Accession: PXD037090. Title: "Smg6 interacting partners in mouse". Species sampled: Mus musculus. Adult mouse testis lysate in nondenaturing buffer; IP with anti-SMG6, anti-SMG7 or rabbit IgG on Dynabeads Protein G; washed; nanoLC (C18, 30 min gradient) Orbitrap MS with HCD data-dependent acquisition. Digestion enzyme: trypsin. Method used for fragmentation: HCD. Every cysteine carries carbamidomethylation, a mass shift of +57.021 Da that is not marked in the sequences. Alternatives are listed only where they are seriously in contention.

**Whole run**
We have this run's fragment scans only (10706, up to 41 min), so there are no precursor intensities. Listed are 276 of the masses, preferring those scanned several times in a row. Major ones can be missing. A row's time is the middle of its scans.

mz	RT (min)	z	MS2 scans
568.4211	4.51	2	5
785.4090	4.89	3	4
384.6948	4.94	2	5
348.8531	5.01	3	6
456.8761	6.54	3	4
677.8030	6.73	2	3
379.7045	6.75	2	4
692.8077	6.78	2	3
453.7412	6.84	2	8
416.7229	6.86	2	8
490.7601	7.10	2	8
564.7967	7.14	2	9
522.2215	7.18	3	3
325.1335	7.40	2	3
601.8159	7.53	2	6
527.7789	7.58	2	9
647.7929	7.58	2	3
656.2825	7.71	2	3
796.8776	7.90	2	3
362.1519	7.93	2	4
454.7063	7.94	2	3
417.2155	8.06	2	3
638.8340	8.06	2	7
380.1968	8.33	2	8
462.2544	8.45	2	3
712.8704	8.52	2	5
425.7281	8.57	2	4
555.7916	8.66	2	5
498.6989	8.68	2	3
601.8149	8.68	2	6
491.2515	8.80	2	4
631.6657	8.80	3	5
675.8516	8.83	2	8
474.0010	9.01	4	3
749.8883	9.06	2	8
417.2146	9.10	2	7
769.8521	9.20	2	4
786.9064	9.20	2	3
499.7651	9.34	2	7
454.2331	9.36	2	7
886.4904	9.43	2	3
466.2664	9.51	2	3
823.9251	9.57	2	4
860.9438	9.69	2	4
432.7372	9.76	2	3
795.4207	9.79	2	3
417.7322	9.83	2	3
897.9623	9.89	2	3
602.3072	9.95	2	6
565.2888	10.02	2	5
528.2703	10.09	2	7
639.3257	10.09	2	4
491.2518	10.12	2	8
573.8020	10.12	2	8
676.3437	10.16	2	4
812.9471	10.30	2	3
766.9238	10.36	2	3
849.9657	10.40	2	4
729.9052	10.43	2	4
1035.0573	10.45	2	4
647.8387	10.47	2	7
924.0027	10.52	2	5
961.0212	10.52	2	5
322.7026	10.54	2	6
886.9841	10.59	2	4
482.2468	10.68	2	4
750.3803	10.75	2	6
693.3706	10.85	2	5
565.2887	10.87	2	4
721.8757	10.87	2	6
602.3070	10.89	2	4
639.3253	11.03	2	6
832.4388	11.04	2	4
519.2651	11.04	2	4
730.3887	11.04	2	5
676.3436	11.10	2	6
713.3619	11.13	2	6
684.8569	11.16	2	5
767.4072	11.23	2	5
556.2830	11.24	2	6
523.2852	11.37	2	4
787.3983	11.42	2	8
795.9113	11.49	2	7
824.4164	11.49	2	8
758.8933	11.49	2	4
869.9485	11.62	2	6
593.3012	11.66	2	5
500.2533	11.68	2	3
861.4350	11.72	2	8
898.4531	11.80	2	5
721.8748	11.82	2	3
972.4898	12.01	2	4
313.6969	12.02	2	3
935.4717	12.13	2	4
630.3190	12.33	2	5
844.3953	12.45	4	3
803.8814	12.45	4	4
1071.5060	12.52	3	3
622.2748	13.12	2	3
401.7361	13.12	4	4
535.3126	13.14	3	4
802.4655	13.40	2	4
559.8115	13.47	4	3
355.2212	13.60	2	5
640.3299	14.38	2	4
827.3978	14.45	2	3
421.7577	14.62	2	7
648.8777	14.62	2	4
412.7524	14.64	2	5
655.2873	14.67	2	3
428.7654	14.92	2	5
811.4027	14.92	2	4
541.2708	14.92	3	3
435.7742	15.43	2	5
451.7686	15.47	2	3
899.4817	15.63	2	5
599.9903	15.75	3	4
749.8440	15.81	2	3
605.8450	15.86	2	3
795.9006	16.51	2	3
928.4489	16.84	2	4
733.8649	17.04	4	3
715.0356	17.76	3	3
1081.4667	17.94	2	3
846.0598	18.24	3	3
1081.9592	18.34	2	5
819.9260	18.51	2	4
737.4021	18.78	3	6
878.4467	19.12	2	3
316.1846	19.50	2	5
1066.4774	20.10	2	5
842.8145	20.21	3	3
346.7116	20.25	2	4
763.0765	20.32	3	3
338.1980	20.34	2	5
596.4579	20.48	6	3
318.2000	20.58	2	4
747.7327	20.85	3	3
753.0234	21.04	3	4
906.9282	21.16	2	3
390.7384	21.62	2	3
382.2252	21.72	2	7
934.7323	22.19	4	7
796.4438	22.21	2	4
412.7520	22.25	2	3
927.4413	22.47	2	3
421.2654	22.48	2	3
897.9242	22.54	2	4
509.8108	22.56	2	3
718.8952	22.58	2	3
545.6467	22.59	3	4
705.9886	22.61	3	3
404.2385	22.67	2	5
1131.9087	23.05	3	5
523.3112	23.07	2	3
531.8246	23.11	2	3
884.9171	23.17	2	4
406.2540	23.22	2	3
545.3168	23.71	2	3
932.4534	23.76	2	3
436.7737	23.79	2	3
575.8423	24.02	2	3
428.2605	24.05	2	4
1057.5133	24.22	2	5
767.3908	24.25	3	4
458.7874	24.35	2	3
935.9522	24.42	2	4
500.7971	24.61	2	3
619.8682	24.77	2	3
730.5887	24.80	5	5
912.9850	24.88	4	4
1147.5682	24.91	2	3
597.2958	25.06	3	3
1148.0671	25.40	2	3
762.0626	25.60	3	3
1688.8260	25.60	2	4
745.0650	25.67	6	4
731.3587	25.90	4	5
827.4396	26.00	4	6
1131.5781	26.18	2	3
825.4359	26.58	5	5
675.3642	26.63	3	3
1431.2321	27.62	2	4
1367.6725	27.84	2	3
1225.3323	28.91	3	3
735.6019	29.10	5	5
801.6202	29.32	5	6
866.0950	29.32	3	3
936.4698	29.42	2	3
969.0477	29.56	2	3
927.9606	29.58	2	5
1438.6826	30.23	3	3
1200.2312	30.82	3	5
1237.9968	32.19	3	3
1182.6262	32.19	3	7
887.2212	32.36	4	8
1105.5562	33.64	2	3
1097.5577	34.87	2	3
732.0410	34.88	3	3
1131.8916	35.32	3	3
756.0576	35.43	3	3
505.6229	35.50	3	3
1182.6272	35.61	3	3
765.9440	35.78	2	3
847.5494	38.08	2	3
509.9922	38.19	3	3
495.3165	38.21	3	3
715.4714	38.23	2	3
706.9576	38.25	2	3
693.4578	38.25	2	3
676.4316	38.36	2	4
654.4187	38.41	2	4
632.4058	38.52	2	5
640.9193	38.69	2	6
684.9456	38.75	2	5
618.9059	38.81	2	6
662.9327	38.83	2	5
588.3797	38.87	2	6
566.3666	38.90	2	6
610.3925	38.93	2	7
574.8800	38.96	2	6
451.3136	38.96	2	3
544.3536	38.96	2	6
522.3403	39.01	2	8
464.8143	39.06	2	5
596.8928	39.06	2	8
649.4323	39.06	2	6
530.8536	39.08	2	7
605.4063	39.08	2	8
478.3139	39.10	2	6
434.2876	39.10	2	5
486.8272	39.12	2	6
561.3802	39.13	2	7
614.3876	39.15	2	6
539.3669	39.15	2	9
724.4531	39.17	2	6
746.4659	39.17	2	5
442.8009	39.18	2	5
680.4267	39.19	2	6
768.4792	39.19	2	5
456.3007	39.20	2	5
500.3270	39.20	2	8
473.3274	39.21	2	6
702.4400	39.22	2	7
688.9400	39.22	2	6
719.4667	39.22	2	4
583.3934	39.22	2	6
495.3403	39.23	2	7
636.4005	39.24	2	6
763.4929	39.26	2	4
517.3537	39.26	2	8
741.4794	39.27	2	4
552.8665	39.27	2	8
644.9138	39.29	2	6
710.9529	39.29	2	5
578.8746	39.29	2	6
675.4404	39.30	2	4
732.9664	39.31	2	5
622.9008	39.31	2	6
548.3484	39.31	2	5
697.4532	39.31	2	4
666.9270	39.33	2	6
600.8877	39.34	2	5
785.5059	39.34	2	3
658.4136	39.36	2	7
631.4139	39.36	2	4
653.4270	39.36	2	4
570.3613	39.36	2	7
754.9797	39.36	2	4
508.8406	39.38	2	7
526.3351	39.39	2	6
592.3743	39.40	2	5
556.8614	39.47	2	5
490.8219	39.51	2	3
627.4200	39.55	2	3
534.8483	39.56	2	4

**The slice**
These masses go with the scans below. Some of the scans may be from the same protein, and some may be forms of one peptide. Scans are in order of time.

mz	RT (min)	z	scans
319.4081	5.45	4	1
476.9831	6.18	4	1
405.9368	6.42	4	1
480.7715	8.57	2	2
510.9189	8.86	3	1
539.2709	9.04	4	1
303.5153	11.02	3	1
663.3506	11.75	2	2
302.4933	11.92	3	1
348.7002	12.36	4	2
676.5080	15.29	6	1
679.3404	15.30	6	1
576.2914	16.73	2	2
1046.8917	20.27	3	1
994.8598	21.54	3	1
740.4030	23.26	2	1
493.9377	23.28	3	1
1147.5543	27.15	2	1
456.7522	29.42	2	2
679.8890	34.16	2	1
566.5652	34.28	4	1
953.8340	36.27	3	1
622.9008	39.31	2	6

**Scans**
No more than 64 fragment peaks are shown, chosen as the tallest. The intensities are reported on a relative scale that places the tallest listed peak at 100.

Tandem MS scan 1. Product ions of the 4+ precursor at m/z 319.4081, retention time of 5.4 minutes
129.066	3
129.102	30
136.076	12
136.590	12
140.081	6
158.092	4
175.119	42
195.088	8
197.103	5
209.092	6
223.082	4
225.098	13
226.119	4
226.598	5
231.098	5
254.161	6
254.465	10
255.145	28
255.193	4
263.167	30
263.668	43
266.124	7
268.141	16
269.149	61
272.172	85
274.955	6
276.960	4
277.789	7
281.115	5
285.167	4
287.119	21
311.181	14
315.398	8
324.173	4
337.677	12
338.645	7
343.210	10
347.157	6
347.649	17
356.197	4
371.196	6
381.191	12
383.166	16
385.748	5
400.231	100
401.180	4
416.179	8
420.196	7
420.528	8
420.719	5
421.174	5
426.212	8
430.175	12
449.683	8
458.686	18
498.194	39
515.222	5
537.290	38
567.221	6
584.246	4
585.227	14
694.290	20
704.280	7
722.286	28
Peaks accounted for:
| m/z | ion |
|---|---|
| 175.119 | y1 |
| 272.172 | y2 |
| 136.590 | y2++ |
| 343.210 | y3 |
| 400.231 | y4 |
| 537.290 | y5 |
| 269.149 | y5++ |
| 337.677 | y6++ |
| 381.191 | y7++ |
| 254.465 | y7+++ |
| 285.167 | b2 |
| 158.092 | y1-NH3 |
| 254.161 | y2-H2O |
| 255.145 | y2-NH3 |
| 268.141 | b2-NH3 |
| 383.166 | b3-NH3 |
| 584.246 | b5-NH3 |
| 129.066 | GA internal |
| 195.088 | HG internal |
| 197.103 | SH-CO internal |
| 225.098 | SH internal |
| 226.119 | GAP internal |
| 266.124 | HGA internal |
Sequences that fit: {"QRDNSHHGAPR": "almost certain"}

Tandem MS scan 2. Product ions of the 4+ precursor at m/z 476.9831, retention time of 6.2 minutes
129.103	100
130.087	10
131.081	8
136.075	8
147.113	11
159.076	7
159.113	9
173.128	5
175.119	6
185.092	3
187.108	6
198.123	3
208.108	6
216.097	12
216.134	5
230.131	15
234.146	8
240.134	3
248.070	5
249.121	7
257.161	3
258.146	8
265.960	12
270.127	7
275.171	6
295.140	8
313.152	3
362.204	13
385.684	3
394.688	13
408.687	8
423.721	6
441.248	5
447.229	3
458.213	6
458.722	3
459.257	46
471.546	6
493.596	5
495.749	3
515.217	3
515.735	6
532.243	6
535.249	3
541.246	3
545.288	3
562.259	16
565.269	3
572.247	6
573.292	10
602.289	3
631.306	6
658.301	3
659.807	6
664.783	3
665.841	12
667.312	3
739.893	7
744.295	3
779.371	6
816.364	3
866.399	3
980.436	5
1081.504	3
Peaks accounted for:
| m/z | ion |
|---|---|
| 147.113 | y1 |
| 275.171 | y2 |
| 362.204 | y3 |
| 459.257 | y4 |
| 230.131 | y4++ |
| 573.292 | y5 |
| 495.749 | y9++ |
| 545.288 | y10++ |
| 159.076 | b2 |
| 565.269 | b5 |
| 816.364 | b7 |
| 408.687 | b7++ |
| 458.213 | b8++ |
| 515.735 | b9++ |
| 129.103 | y1-H2O |
| 130.087 | y1-NH3 |
| 257.161 | y2-H2O |
| 258.146 | y2-NH3 |
| 441.248 | y4-H2O |
| 658.301 | b12-NH3++ |
| 131.081 | a2 |
| 295.140 | PSQ-H2O internal |
| 313.152 | PSQ internal |
| 136.075 | imm(Y) |
Sequences that fit: {"GTKYDNHVDSSKNPSQK": "almost certain"}

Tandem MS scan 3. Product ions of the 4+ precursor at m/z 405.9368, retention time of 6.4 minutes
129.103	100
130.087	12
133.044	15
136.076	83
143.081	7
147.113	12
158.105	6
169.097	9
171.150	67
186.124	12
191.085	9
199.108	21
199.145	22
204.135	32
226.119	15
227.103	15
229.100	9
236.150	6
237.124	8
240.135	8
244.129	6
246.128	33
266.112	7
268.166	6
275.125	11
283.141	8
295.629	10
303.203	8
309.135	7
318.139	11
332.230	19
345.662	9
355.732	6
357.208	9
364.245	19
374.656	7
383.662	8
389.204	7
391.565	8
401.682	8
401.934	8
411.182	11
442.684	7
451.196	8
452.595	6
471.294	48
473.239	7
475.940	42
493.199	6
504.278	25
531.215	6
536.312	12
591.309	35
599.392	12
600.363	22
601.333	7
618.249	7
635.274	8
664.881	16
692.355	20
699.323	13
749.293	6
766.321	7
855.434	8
Peaks accounted for:
| m/z | ion |
|---|---|
| 147.113 | y1 |
| 204.135 | y2 |
| 332.230 | y3 |
| 504.278 | y5 |
| 591.309 | y6 |
| 692.355 | y7 |
| 855.434 | y8 |
| 411.182 | b3 |
| 635.274 | b5 |
| 318.139 | b5++ |
| 766.321 | b6 |
| 383.662 | b6++ |
| 129.103 | y1-H2O |
| 130.087 | y1-NH3 |
| 186.124 | y2-H2O |
| 158.105 | y3-NH3++ |
| 244.129 | y5-NH3++ |
| 309.135 | b5-H2O++ |
| 374.656 | b6-H2O++ |
| 133.044 | a1 |
| 246.128 | a2 |
| 401.682 | precursor-NH3++++ |
| 493.199 | HHSM internal |
| 136.076 | imm(Y) |
| 401.934 | precursor-NH3++++ iso1 |
Sequences that fit: {"CLHHSMYTSGDKGK": "almost certain"}

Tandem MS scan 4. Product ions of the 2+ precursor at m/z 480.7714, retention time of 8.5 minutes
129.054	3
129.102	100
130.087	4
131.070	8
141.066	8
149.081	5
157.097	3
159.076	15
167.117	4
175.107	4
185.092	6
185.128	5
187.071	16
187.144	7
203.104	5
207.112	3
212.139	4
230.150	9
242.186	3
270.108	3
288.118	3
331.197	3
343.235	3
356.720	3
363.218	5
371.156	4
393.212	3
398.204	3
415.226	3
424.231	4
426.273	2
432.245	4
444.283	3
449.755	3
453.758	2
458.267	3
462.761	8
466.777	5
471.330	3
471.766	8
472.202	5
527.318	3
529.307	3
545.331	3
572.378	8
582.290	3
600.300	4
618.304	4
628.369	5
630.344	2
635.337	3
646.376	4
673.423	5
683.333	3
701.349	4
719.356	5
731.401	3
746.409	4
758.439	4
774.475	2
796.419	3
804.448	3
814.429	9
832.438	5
Peaks accounted for:
| m/z | ion |
|---|---|
| 618.304 | y5 |
| 719.356 | y6 |
| 832.438 | y7 |
| 242.186 | b2 |
| 343.235 | b3 |
| 701.349 | b6 |
| 814.429 | b7 |
| 129.102 | y1-H2O |
| 130.087 | y1-NH3 |
| 600.300 | y5-H2O |
| 683.333 | b6-H2O |
| 796.419 | b7-H2O |
| 471.766 | precursor-H2O++ |
Sequences that fit: {"KLTNEDIK": "more likely than not"}

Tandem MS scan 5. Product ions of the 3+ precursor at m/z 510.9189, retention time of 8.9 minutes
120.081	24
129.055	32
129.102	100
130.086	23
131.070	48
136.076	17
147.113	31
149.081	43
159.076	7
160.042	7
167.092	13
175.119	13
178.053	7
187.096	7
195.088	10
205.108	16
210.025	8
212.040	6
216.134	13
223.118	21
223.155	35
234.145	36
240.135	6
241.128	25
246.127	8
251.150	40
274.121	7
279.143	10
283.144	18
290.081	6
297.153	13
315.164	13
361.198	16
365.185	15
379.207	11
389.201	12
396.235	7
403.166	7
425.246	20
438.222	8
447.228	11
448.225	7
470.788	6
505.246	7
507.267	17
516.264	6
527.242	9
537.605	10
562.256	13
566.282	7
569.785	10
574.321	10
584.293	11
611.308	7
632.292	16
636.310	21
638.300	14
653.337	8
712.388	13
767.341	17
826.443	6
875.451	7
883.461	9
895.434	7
Peaks accounted for:
| m/z | ion |
|---|---|
| 147.113 | y1 |
| 234.145 | y2 |
| 365.185 | y3 |
| 638.300 | y5 |
| 767.341 | y6 |
| 895.434 | y7 |
| 448.225 | y7++ |
| 251.150 | b2 |
| 379.207 | b3 |
| 507.267 | b4 |
| 636.310 | b5 |
| 447.228 | b7++ |
| 527.242 | b8++ |
| 129.102 | y1-H2O |
| 130.086 | y1-NH3 |
| 216.134 | y2-H2O |
| 632.292 | y10-NH3++ |
| 361.198 | b3-H2O |
| 438.222 | b7-H2O++ |
| 223.155 | a2 |
| 505.246 | precursor-NH3+++ |
| 403.166 | ECL internal |
Sequences that fit: {"HLQQEKECLMSK": "almost certain"}

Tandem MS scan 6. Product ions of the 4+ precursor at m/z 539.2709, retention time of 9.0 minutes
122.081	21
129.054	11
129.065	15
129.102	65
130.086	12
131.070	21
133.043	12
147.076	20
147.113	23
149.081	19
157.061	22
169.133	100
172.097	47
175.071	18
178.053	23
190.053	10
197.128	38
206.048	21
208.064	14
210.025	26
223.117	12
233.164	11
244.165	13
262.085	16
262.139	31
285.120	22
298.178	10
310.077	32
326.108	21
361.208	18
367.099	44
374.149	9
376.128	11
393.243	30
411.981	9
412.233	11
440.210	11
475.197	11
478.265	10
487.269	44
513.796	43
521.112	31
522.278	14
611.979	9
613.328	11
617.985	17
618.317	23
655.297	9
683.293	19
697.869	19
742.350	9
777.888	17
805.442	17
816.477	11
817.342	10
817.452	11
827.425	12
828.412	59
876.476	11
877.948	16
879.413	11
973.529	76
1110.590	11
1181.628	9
Peaks accounted for:
| m/z | ion |
|---|---|
| 147.113 | y1 |
| 262.139 | y2 |
| 361.208 | y3 |
| 805.442 | y7 |
| 876.476 | y8 |
| 973.529 | y9 |
| 487.269 | y9++ |
| 1110.590 | y10 |
| 1181.628 | y11 |
| 697.869 | y13++ |
| 777.888 | y14++ |
| 828.412 | y15++ |
| 877.948 | y16++ |
| 617.985 | y17+++ |
| 175.071 | b2 |
| 129.102 | y1-H2O |
| 130.086 | y1-NH3 |
| 478.265 | y9-H2O++ |
| 157.061 | b2-H2O |
| 285.120 | b3-H2O |
| 147.076 | a2 |
| 298.178 | PVT internal |
| 374.149 | CNV internal |
| 376.128 | TCN internal |
| 475.197 | VTCN internal |
| 613.328 | PATNTK internal |
| 133.043 | imm(C(cam)) |
| 618.317 | y17+++ iso1 |
Sequences that fit: {"SSQPVTCNVAHPATNTKVDK": "almost certain"}

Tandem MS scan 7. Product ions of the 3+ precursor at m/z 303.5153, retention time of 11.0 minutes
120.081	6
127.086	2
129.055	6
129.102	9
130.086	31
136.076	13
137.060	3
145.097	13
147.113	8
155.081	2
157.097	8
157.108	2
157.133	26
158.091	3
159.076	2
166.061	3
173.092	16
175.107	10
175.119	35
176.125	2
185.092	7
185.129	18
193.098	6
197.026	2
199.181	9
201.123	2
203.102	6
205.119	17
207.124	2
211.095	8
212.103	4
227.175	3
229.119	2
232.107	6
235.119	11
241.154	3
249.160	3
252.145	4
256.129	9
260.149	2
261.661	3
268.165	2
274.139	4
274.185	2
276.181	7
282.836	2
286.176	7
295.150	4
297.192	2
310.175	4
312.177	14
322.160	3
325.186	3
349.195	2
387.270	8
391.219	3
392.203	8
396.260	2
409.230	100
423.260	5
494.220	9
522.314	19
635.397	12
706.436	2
Peaks accounted for:
| m/z | ion |
|---|---|
| 175.119 | y1 |
| 312.177 | y2 |
| 409.230 | y3 |
| 205.119 | y3++ |
| 522.314 | y4 |
| 261.661 | y4++ |
| 635.397 | y5 |
| 706.436 | y6 |
| 203.102 | b2 |
| 274.139 | b3 |
| 157.108 | y1-H2O |
| 158.091 | y1-NH3 |
| 295.150 | y2-NH3 |
| 391.219 | y3-H2O |
| 392.203 | y3-NH3 |
| 185.092 | b2-H2O |
| 256.129 | b3-H2O |
| 175.107 | a2 |
| 145.097 | TA-CO internal |
| 155.081 | TA-H2O internal |
| 157.133 | AL-CO internal |
| 173.092 | TA internal |
| 185.129 | AL internal |
| 199.181 | LI-CO internal |
| 207.124 | PH-CO internal |
| 227.175 | LI internal |
| 235.119 | PH internal |
| 268.165 | TAL-H2O internal |
| 286.176 | TAL internal |
| 176.125 | y1 iso1 |
Sequences that fit: {"TTALIPHR": "almost certain"}

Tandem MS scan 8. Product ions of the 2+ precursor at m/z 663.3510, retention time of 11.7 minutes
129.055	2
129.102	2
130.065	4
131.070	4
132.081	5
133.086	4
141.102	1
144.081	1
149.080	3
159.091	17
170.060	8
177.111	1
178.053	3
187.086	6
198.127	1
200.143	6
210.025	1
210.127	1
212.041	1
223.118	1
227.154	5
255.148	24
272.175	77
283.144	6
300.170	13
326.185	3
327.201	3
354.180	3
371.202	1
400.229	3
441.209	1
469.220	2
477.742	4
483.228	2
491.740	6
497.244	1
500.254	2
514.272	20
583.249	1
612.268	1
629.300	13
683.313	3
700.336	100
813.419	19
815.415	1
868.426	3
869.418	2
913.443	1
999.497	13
Peaks accounted for: no assignments
Sequences that fit: none found

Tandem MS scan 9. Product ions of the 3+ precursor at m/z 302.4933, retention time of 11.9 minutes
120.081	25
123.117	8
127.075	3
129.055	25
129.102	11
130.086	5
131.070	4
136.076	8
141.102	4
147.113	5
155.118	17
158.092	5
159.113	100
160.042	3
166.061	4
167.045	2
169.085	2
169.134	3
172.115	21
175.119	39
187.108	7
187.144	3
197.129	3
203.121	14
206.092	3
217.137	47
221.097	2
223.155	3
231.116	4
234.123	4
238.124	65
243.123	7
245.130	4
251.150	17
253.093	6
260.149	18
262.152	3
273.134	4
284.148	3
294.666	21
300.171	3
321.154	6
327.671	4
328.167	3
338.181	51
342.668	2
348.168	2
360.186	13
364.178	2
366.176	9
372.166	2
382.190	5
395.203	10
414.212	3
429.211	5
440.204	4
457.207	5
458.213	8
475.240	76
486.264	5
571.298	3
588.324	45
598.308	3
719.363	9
Peaks accounted for:
| m/z | ion |
|---|---|
| 175.119 | y1 |
| 338.181 | y2 |
| 475.240 | y3 |
| 238.124 | y3++ |
| 588.324 | y4 |
| 294.666 | y4++ |
| 719.363 | y5 |
| 360.186 | y5++ |
| 187.108 | b2 |
| 366.176 | b6++ |
| 158.092 | y1-NH3 |
| 321.154 | y2-NH3 |
| 458.213 | y3-NH3 |
| 571.298 | y4-NH3 |
| 159.113 | a2 |
| 203.121 | VM-CO internal |
| 217.137 | ML-CO internal |
| 223.155 | LH-CO internal |
| 231.116 | VM internal |
| 245.130 | ML internal |
| 251.150 | LH internal |
| 382.190 | MLH internal |
| 414.212 | LHY internal |
| 136.076 | imm(Y) |
Sequences that fit: {"SVMLHYR": "almost certain"}

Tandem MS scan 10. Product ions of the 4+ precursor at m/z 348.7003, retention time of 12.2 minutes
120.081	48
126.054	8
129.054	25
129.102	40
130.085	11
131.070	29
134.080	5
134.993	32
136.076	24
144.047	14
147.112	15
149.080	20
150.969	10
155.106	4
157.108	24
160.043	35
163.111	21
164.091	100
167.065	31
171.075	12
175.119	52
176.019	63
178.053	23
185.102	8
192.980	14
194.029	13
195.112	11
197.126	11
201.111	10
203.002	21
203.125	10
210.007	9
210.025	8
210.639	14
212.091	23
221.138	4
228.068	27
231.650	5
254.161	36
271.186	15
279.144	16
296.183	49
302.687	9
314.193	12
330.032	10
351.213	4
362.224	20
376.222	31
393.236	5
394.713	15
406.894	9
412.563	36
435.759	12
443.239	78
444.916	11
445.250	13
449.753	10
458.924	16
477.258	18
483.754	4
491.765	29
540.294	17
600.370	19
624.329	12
Peaks accounted for:
| m/z | ion |
|---|---|
| 175.119 | y1 |
| 394.713 | y5++ |
| 443.239 | y6++ |
| 491.765 | y7++ |
| 540.294 | y8++ |
| 412.563 | y9+++ |
| 157.108 | b2++ |
| 254.161 | b4++ |
| 302.687 | b5++ |
| 376.222 | b6++ |
| 449.753 | b7++ |
| 314.193 | y2-NH3 |
| 477.258 | y3-NH3 |
| 624.329 | y4-NH3 |
| 296.183 | b2-NH3 |
| 393.236 | b3-NH3 |
| 351.213 | RPP internal |
| 120.081 | imm(F) |
| 136.076 | imm(Y) |
Sequences that fit: {"RRPPPFFYRR": "almost certain"}

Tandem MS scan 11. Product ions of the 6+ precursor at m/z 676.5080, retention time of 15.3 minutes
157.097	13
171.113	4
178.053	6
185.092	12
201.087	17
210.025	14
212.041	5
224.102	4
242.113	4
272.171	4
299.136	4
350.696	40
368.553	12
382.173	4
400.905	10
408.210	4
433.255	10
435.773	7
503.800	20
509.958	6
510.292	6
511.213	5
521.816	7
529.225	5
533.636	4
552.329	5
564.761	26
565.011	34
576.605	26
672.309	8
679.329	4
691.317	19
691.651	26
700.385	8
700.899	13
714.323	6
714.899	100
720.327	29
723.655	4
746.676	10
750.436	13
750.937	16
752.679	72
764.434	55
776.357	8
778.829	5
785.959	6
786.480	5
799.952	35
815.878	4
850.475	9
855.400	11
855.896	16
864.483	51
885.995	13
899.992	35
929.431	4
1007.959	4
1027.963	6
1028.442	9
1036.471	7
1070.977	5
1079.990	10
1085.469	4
Peaks accounted for:
| m/z | ion |
|---|---|
| 272.171 | y2 |
| 700.385 | y6 |
| 350.696 | y6++ |
| 408.210 | y7++ |
| 679.329 | y12++ |
| 815.878 | y15++ |
| 576.605 | y16+++ |
| 1007.959 | y19++ |
| 672.309 | y19+++ |
| 1036.471 | y20++ |
| 691.317 | y20+++ |
| 1079.990 | y21++ |
| 720.327 | y21+++ |
| 752.679 | y22+++ |
| 776.357 | y23+++ |
| 503.800 | b9++ |
| 552.329 | b10++ |
| 368.553 | b10+++ |
| 400.905 | b11+++ |
| 433.255 | b12+++ |
| 714.899 | b13++ |
| 764.434 | b14++ |
| 509.958 | b14+++ |
| 799.952 | b15++ |
| 533.636 | b15+++ |
| 899.992 | b17++ |
| 855.400 | y16-H2O++ |
| 855.896 | y16-NH3++ |
| 1027.963 | y20-NH3++ |
| 1070.977 | y21-H2O++ |
| 750.436 | b6-NH3 |
| 157.097 | PS-CO internal |
| 171.113 | VA internal |
| 185.092 | PS internal |
| 201.087 | AE internal |
| 224.102 | PSG-H2O internal |
| 242.113 | PSG internal |
| 299.136 | PSGG internal |
| 529.225 | PSGGTE internal |
| 510.292 | b14+++ iso1 |
| 691.651 | y20+++ iso1 |
Sequences that fit: {"FIPRPRPAAPPPMVAEAPSGGTEPGSEGERAEDSGQRPR": "highly likely"}

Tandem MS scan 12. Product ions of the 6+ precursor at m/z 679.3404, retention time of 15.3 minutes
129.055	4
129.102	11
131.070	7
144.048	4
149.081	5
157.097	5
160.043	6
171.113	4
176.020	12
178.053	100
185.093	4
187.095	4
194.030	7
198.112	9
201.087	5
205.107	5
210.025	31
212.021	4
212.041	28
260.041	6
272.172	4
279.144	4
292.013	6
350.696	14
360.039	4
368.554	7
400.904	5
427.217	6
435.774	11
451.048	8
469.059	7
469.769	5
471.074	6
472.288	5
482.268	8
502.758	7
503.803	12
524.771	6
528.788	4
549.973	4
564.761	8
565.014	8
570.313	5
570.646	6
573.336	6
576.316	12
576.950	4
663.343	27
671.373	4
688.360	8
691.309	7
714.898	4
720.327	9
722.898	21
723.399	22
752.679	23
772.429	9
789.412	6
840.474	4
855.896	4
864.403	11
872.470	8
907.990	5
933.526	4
Peaks accounted for:
| m/z | ion |
|---|---|
| 272.172 | y2 |
| 350.696 | y6++ |
| 864.403 | y16++ |
| 720.327 | y21+++ |
| 752.679 | y22+++ |
| 503.803 | b9++ |
| 368.554 | b10+++ |
| 400.904 | b11+++ |
| 722.898 | b13++ |
| 482.268 | b13+++ |
| 772.429 | b14++ |
| 872.470 | b16++ |
| 907.990 | b17++ |
| 855.896 | y16-NH3++ |
| 723.399 | b13++ iso1 |
Sequences that fit: {"FIPRPRPAAPPPM(ox)VAEAPSGGTEPGSEGERAEDSGQRPR as its M+1 isotope": "highly likely"}

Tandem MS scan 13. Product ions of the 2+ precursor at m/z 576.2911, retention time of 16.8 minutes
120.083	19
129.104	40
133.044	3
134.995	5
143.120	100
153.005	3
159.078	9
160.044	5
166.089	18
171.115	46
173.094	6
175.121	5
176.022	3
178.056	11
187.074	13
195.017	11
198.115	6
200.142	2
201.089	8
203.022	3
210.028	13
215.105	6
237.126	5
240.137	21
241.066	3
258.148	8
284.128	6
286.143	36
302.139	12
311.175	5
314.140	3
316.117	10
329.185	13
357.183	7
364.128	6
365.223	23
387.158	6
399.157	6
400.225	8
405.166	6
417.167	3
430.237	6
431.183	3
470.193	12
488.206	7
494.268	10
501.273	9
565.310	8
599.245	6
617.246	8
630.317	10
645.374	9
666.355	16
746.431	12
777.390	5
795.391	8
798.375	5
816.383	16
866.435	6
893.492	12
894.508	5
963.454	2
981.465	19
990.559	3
Peaks accounted for: no assignments
Sequences that fit: unknown

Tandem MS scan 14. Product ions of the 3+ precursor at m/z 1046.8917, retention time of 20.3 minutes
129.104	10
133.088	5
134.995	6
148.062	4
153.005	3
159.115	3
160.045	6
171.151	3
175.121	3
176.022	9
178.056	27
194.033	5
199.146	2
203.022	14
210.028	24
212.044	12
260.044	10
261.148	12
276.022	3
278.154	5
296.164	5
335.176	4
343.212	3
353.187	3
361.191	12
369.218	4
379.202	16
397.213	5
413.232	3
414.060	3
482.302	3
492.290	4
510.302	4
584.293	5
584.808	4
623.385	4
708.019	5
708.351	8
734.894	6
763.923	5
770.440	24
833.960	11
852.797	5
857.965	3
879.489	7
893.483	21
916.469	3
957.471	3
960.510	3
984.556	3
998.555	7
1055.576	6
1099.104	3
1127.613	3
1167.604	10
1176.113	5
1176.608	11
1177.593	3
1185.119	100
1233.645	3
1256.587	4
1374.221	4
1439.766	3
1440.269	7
Peaks accounted for:
| m/z | ion |
|---|---|
| 148.062 | y1 |
| 261.148 | y2 |
| 770.440 | y7 |
| 413.232 | b3 |
| 763.923 | b14++ |
| 857.965 | b16++ |
| 893.483 | b17++ |
| 998.555 | b19++ |
| 1055.576 | b20++ |
| 1127.613 | b22++ |
| 1185.119 | b23++ |
| 1233.645 | b24++ |
| 1439.766 | b28++ |
| 1176.113 | b23-H2O++ |
| 1176.608 | b23-NH3++ |
| 1374.221 | b27-H2O++ |
| 278.154 | PPT-H2O internal |
| 296.164 | PPT internal |
| 369.218 | SAPI internal |
| 397.213 | PPTT internal |
| 510.302 | PPTTI internal |
| 623.385 | PPTTIL internal |
| 1440.269 | b28++ iso1 |
Sequences that fit: {"RQQPPGPRQPIAAETSAPINSGDPPTTILE": "highly likely"}

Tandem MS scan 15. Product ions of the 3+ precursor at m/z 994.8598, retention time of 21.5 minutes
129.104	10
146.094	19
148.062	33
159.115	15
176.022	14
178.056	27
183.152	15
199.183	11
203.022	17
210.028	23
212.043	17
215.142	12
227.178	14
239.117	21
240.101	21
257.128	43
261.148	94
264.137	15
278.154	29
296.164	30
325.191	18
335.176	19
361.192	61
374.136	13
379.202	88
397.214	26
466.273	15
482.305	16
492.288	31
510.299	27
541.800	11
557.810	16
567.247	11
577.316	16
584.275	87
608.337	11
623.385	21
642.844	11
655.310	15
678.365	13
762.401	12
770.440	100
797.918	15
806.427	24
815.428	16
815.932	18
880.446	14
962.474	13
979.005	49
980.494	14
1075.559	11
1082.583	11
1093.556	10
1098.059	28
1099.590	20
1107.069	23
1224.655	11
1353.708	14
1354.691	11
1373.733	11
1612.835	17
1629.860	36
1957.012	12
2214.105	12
Compared with scan 14, the neutral mass is about 156.10 Da lighter. The peaks in common include scan 14's y1, y2 and y7. Moved by the same mass, divided by the ion's charge: that scan's b3 to 257.128 (b2 here), b17++ to 815.428 (b16++ here), b23++ to 1107.069 (b22++ here).
Peaks accounted for:
| m/z | ion |
|---|---|
| 148.062 | y1 |
| 261.148 | y2 |
| 770.440 | y7 |
| 1353.708 | y13 |
| 1612.835 | y16 |
| 257.128 | b2 |
| 1629.860 | b16 |
| 815.428 | b16++ |
| 1107.069 | b22++ |
| 239.117 | b2-H2O |
| 240.101 | b2-NH3 |
| 1082.583 | b10-NH3 |
| 541.800 | b10-NH3++ |
| 577.316 | b11-NH3++ |
| 1224.655 | b12-NH3 |
| 806.427 | b16-H2O++ |
| 1098.059 | b22-H2O++ |
| 278.154 | PPT-H2O internal |
| 296.164 | PPT internal |
| 325.191 | PIN internal |
| 374.136 | NSGD internal |
| 397.214 | PPTT internal |
| 510.299 | PPTTI internal |
| 584.275 | PINSGD internal |
| 623.385 | PPTTIL internal |
| 815.932 | b16++ iso1 |
Sequences that fit: {"QQPPGPRQPIAAETSAPINSGDPPTTILE": "highly likely"}

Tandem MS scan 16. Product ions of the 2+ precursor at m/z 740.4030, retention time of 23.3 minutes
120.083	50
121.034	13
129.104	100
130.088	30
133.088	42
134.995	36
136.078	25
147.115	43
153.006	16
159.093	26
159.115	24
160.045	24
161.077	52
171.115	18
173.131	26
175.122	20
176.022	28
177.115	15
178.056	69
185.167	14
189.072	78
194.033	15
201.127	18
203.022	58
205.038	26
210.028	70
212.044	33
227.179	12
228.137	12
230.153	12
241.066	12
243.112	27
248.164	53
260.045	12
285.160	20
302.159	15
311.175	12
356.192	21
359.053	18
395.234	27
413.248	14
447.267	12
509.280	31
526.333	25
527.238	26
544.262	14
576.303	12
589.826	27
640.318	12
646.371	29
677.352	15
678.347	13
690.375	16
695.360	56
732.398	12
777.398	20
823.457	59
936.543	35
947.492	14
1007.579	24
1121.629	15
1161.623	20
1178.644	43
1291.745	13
Peaks accounted for:
| m/z | ion |
|---|---|
| 147.115 | y1 |
| 248.164 | y2 |
| 395.234 | y3 |
| 509.280 | y4 |
| 695.360 | y5 |
| 823.457 | y6 |
| 936.543 | y7 |
| 1007.579 | y8 |
| 1121.629 | y9 |
| 1178.644 | y10 |
| 589.826 | y10++ |
| 1291.745 | y11 |
| 646.371 | y11++ |
| 189.072 | b2 |
| 302.159 | b3 |
| 544.262 | b6 |
| 129.104 | y1-H2O |
| 130.088 | y1-NH3 |
| 230.153 | y2-H2O |
| 677.352 | y5-H2O |
| 1161.623 | y10-NH3 |
| 527.238 | b6-NH3 |
| 640.318 | b7-NH3 |
| 161.077 | a2 |
| 171.115 | LG internal |
| 243.112 | GNA internal |
| 285.160 | LGN internal |
| 576.303 | KWNF internal |
| 120.083 | imm(F) |
| 159.093 | imm(W) |
Sequences that fit: {"GMLGNAIKWNFTK": "highly likely"}

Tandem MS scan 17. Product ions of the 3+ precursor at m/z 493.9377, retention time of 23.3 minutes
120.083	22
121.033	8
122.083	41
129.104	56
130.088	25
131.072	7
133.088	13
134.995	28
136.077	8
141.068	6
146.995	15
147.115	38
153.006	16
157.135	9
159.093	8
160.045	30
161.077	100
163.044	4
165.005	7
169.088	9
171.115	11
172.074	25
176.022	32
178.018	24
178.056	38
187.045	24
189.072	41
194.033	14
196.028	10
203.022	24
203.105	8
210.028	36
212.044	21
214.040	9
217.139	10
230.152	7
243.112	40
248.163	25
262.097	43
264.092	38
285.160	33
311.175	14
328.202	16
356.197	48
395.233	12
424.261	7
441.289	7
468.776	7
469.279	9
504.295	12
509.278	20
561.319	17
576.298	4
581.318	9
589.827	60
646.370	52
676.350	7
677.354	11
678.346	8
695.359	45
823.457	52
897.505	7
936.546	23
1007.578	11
Same neutral mass as scan 16, at another charge and at about the same time. Recurring here: that scan's y3, y4, y5, y6, y7, y8, y10++ and y11++.
Peaks accounted for:
| m/z | ion |
|---|---|
| 147.115 | y1 |
| 248.163 | y2 |
| 395.233 | y3 |
| 509.278 | y4 |
| 695.359 | y5 |
| 823.457 | y6 |
| 936.546 | y7 |
| 468.776 | y7++ |
| 1007.578 | y8 |
| 504.295 | y8++ |
| 561.319 | y9++ |
| 589.827 | y10++ |
| 646.370 | y11++ |
| 189.072 | b2 |
| 129.104 | y1-H2O |
| 130.088 | y1-NH3 |
| 230.152 | y2-H2O |
| 677.354 | y5-H2O |
| 581.318 | y10-NH3++ |
| 161.077 | a2 |
| 171.115 | LG internal |
| 172.074 | GN internal |
| 243.112 | GNA internal |
| 285.160 | LGN internal |
| 356.197 | LGNA internal |
| 576.298 | KWNF internal |
| 120.083 | imm(F) |
| 159.093 | imm(W) |
Sequences that fit: {"GMLGNAIKWNFTK": "highly likely"}

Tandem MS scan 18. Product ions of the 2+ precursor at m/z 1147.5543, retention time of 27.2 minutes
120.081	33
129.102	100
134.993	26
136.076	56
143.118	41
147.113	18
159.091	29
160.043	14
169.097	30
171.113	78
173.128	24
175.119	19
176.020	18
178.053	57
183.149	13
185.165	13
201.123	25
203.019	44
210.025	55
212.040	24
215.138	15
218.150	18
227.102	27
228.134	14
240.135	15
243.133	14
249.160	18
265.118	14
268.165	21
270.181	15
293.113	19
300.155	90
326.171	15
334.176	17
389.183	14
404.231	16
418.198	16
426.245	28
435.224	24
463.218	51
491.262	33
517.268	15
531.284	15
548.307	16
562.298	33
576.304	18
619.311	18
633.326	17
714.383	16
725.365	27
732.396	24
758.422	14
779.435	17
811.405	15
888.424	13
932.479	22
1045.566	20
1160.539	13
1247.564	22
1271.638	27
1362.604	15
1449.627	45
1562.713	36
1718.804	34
Peaks accounted for: no assignments
Sequences that fit: no peptide assigned

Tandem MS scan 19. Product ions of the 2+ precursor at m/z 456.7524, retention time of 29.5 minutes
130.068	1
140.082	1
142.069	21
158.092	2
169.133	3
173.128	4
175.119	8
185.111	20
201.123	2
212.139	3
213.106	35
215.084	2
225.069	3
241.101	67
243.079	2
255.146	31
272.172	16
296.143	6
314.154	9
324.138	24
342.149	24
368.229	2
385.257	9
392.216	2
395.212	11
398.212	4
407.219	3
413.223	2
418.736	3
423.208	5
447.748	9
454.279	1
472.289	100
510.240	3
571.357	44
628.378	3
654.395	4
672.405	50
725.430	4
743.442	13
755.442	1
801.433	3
Peaks accounted for:
| m/z | ion |
|---|---|
| 175.119 | y1 |
| 272.172 | y2 |
| 385.257 | y3 |
| 472.289 | y4 |
| 571.357 | y5 |
| 342.149 | b3 |
| 158.092 | y1-NH3 |
| 255.146 | y2-NH3 |
| 368.229 | y3-NH3 |
| 454.279 | y4-H2O |
| 324.138 | b3-H2O |
| 423.208 | b4-H2O |
| 510.240 | b5-H2O |
| 314.154 | a3 |
| 447.748 | precursor-H2O++ |
| 173.128 | SL-CO internal |
| 201.123 | SL internal |
Sequences that fit: {"(ac)-MAPVSLPR": "about even", "(ac)-MAPSVLPR": "less likely"}
The order of two neighbouring residues is in doubt.

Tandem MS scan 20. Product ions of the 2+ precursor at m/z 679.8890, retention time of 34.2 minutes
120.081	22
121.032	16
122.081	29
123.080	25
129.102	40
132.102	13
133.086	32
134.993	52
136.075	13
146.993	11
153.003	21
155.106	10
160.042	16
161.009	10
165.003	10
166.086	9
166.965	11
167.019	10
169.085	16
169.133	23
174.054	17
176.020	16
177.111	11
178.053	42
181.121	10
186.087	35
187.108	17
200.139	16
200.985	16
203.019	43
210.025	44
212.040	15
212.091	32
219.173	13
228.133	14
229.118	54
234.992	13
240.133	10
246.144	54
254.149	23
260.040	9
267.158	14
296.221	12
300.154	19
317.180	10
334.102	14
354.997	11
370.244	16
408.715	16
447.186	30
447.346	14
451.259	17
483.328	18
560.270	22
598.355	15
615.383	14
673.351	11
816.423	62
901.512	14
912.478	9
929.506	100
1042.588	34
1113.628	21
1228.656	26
Peaks accounted for:
| m/z | ion |
|---|---|
| 132.102 | y1 |
| 246.144 | y2 |
| 317.180 | y3 |
| 370.244 | b3 |
| 483.328 | b4 |
| 598.355 | b5 |
| 816.423 | b6 |
| 408.715 | b6++ |
| 929.506 | b7 |
| 1042.588 | b8 |
| 1113.628 | b9 |
| 228.133 | y2-H2O |
| 229.118 | y2-NH3 |
| 300.154 | y3-NH3 |
| 240.133 | b2-NH3 |
| 912.478 | b7-NH3 |
| 901.512 | a7 |
| 447.186 | LDW(diox) internal |
| 560.270 | LLDW(diox) internal |
Sequences that fit: {"KQLLDW(diox)LLANL": "highly likely"}

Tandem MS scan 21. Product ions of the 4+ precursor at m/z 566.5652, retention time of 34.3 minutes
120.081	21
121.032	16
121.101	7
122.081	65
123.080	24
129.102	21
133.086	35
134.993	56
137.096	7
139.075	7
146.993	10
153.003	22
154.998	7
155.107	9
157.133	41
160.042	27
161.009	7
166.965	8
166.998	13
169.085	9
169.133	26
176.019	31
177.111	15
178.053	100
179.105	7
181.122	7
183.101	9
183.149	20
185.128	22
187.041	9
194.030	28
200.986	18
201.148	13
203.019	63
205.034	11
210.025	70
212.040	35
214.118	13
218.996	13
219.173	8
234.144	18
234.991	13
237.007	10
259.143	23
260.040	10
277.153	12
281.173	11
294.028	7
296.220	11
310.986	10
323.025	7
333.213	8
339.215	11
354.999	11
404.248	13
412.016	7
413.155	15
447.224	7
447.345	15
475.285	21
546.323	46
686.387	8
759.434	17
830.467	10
Peaks accounted for:
| m/z | ion |
|---|---|
| 234.144 | y2 |
| 333.213 | y3 |
| 404.248 | y4 |
| 475.285 | y5 |
| 546.323 | y6 |
| 759.434 | y9 |
| 830.467 | y10 |
| 185.128 | b2 |
| 447.224 | b4 |
| 129.102 | y1-H2O |
| 157.133 | a2 |
| 120.081 | imm(F) |
Sequences that fit: {"ALFDPVSFSKDLLAGGVAAAVSK": "highly likely"}

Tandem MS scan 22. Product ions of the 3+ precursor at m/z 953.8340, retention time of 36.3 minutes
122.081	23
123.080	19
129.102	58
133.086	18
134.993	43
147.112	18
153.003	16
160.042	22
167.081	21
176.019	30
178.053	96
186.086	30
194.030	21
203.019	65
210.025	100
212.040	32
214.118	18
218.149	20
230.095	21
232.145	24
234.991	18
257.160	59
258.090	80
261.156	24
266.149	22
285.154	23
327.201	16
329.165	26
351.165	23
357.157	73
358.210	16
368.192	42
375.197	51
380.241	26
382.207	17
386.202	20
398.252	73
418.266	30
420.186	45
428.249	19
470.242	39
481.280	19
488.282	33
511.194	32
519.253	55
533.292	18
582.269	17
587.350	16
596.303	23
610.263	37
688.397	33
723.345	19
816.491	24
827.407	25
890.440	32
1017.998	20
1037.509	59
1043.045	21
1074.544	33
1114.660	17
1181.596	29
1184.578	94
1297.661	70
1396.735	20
Peaks accounted for:
| m/z | ion |
|---|---|
| 147.112 | y1 |
| 261.156 | y2 |
| 375.197 | y3 |
| 488.282 | y4 |
| 587.350 | y5 |
| 688.397 | y6 |
| 816.491 | y7 |
| 1114.660 | y10 |
| 1017.998 | y18++ |
| 1074.544 | y19++ |
| 186.086 | b3 |
| 285.154 | b4 |
| 386.202 | b5 |
| 129.102 | y1-H2O |
| 368.192 | b5-H2O |
| 481.280 | b6-H2O |
| 596.303 | b7-NH3 |
| 257.160 | a4 |
| 358.210 | a5 |
| 327.201 | LNV internal |
| 428.249 | VTLN internal |
Sequences that fit: {"GAGVTLNVLEM(ox)TADDLENALKTVINNK": "almost certain"}

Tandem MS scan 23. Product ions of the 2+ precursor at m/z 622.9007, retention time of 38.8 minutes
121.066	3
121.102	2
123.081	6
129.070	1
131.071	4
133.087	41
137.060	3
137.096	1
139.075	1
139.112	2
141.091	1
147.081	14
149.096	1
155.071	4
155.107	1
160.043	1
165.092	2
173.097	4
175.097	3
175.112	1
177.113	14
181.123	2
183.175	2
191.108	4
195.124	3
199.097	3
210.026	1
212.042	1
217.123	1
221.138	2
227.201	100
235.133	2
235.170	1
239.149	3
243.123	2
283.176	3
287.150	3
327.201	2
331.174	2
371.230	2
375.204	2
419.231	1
Peaks accounted for: no assignments
Sequences that fit: unassigned

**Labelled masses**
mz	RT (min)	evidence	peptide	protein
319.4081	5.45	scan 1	QRDNSHHGAPR	Bscl2
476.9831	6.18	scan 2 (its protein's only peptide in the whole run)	GTKYDNHVDSSKNPSQK	Cgn (rests on one peptide)
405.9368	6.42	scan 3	CLHHSMYTSGDKGK	Akap4
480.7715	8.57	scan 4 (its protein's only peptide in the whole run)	KLTNEDIK (uncertain)	Cdkn2aip, if the peptide is right (rests on one peptide)
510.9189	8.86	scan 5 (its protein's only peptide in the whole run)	HLQQEKECLMSK	Odf2 (rests on one peptide)
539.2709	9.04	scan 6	SSQPVTCNVAHPATNTKVDK	-
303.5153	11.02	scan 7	TTALIPHR	Cep72
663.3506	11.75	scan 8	no label	-
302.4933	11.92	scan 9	SVMLHYR	Bscl2
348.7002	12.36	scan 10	RRPPPFFYRR	Ybx2
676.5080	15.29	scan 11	FIPRPRPAAPPPMVAEAPSGGTEPGSEGERAEDSGQRPR	Ybx2
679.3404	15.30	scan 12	FIPRPRPAAPPPM(ox)VAEAPSGGTEPGSEGERAEDSGQRPR as its M+1 isotope	Ybx2
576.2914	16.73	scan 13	no label	-
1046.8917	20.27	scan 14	RQQPPGPRQPIAAETSAPINSGDPPTTILE	Ybx2
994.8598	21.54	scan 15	QQPPGPRQPIAAETSAPINSGDPPTTILE	Ybx2
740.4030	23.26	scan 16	GMLGNAIKWNFTK	Gpx4
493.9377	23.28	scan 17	GMLGNAIKWNFTK	Gpx4
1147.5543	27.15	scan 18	no label	-
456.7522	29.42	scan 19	(ac)-MAPVSLPR (only a guess)	-
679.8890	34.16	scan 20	KQLLDW(diox)LLANL	Akap4
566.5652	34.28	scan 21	ALFDPVSFSKDLLAGGVAAAVSK	Slc25a31
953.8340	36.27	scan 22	GAGVTLNVLEM(ox)TADDLENALKTVINNK	Ugt1a7 (or a close relative)
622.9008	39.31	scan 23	likely a PEG-type polymer or detergent, one of a series with steps of C2H4O	-

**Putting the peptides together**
- Scans 1 and 9: 2 peptides of Seipin (Bscl2, Q9Z2E9). These scans cover residues 146-152 and 276-286 of its 383 residues.
- Scans 3 and 20: 2 peptides of A-kinase anchor protein 4 (Akap4, Q60662). These scans cover residues 246-259 and 839-849 of its 849 residues.
- Scans 10, 11, 12, 14 and 15: 4 peptides of Y-box-binding protein 2 (Ybx2, Q9Z2C8). These scans cover residues 185-223, 225-234 and 331-360 of its 360 residues.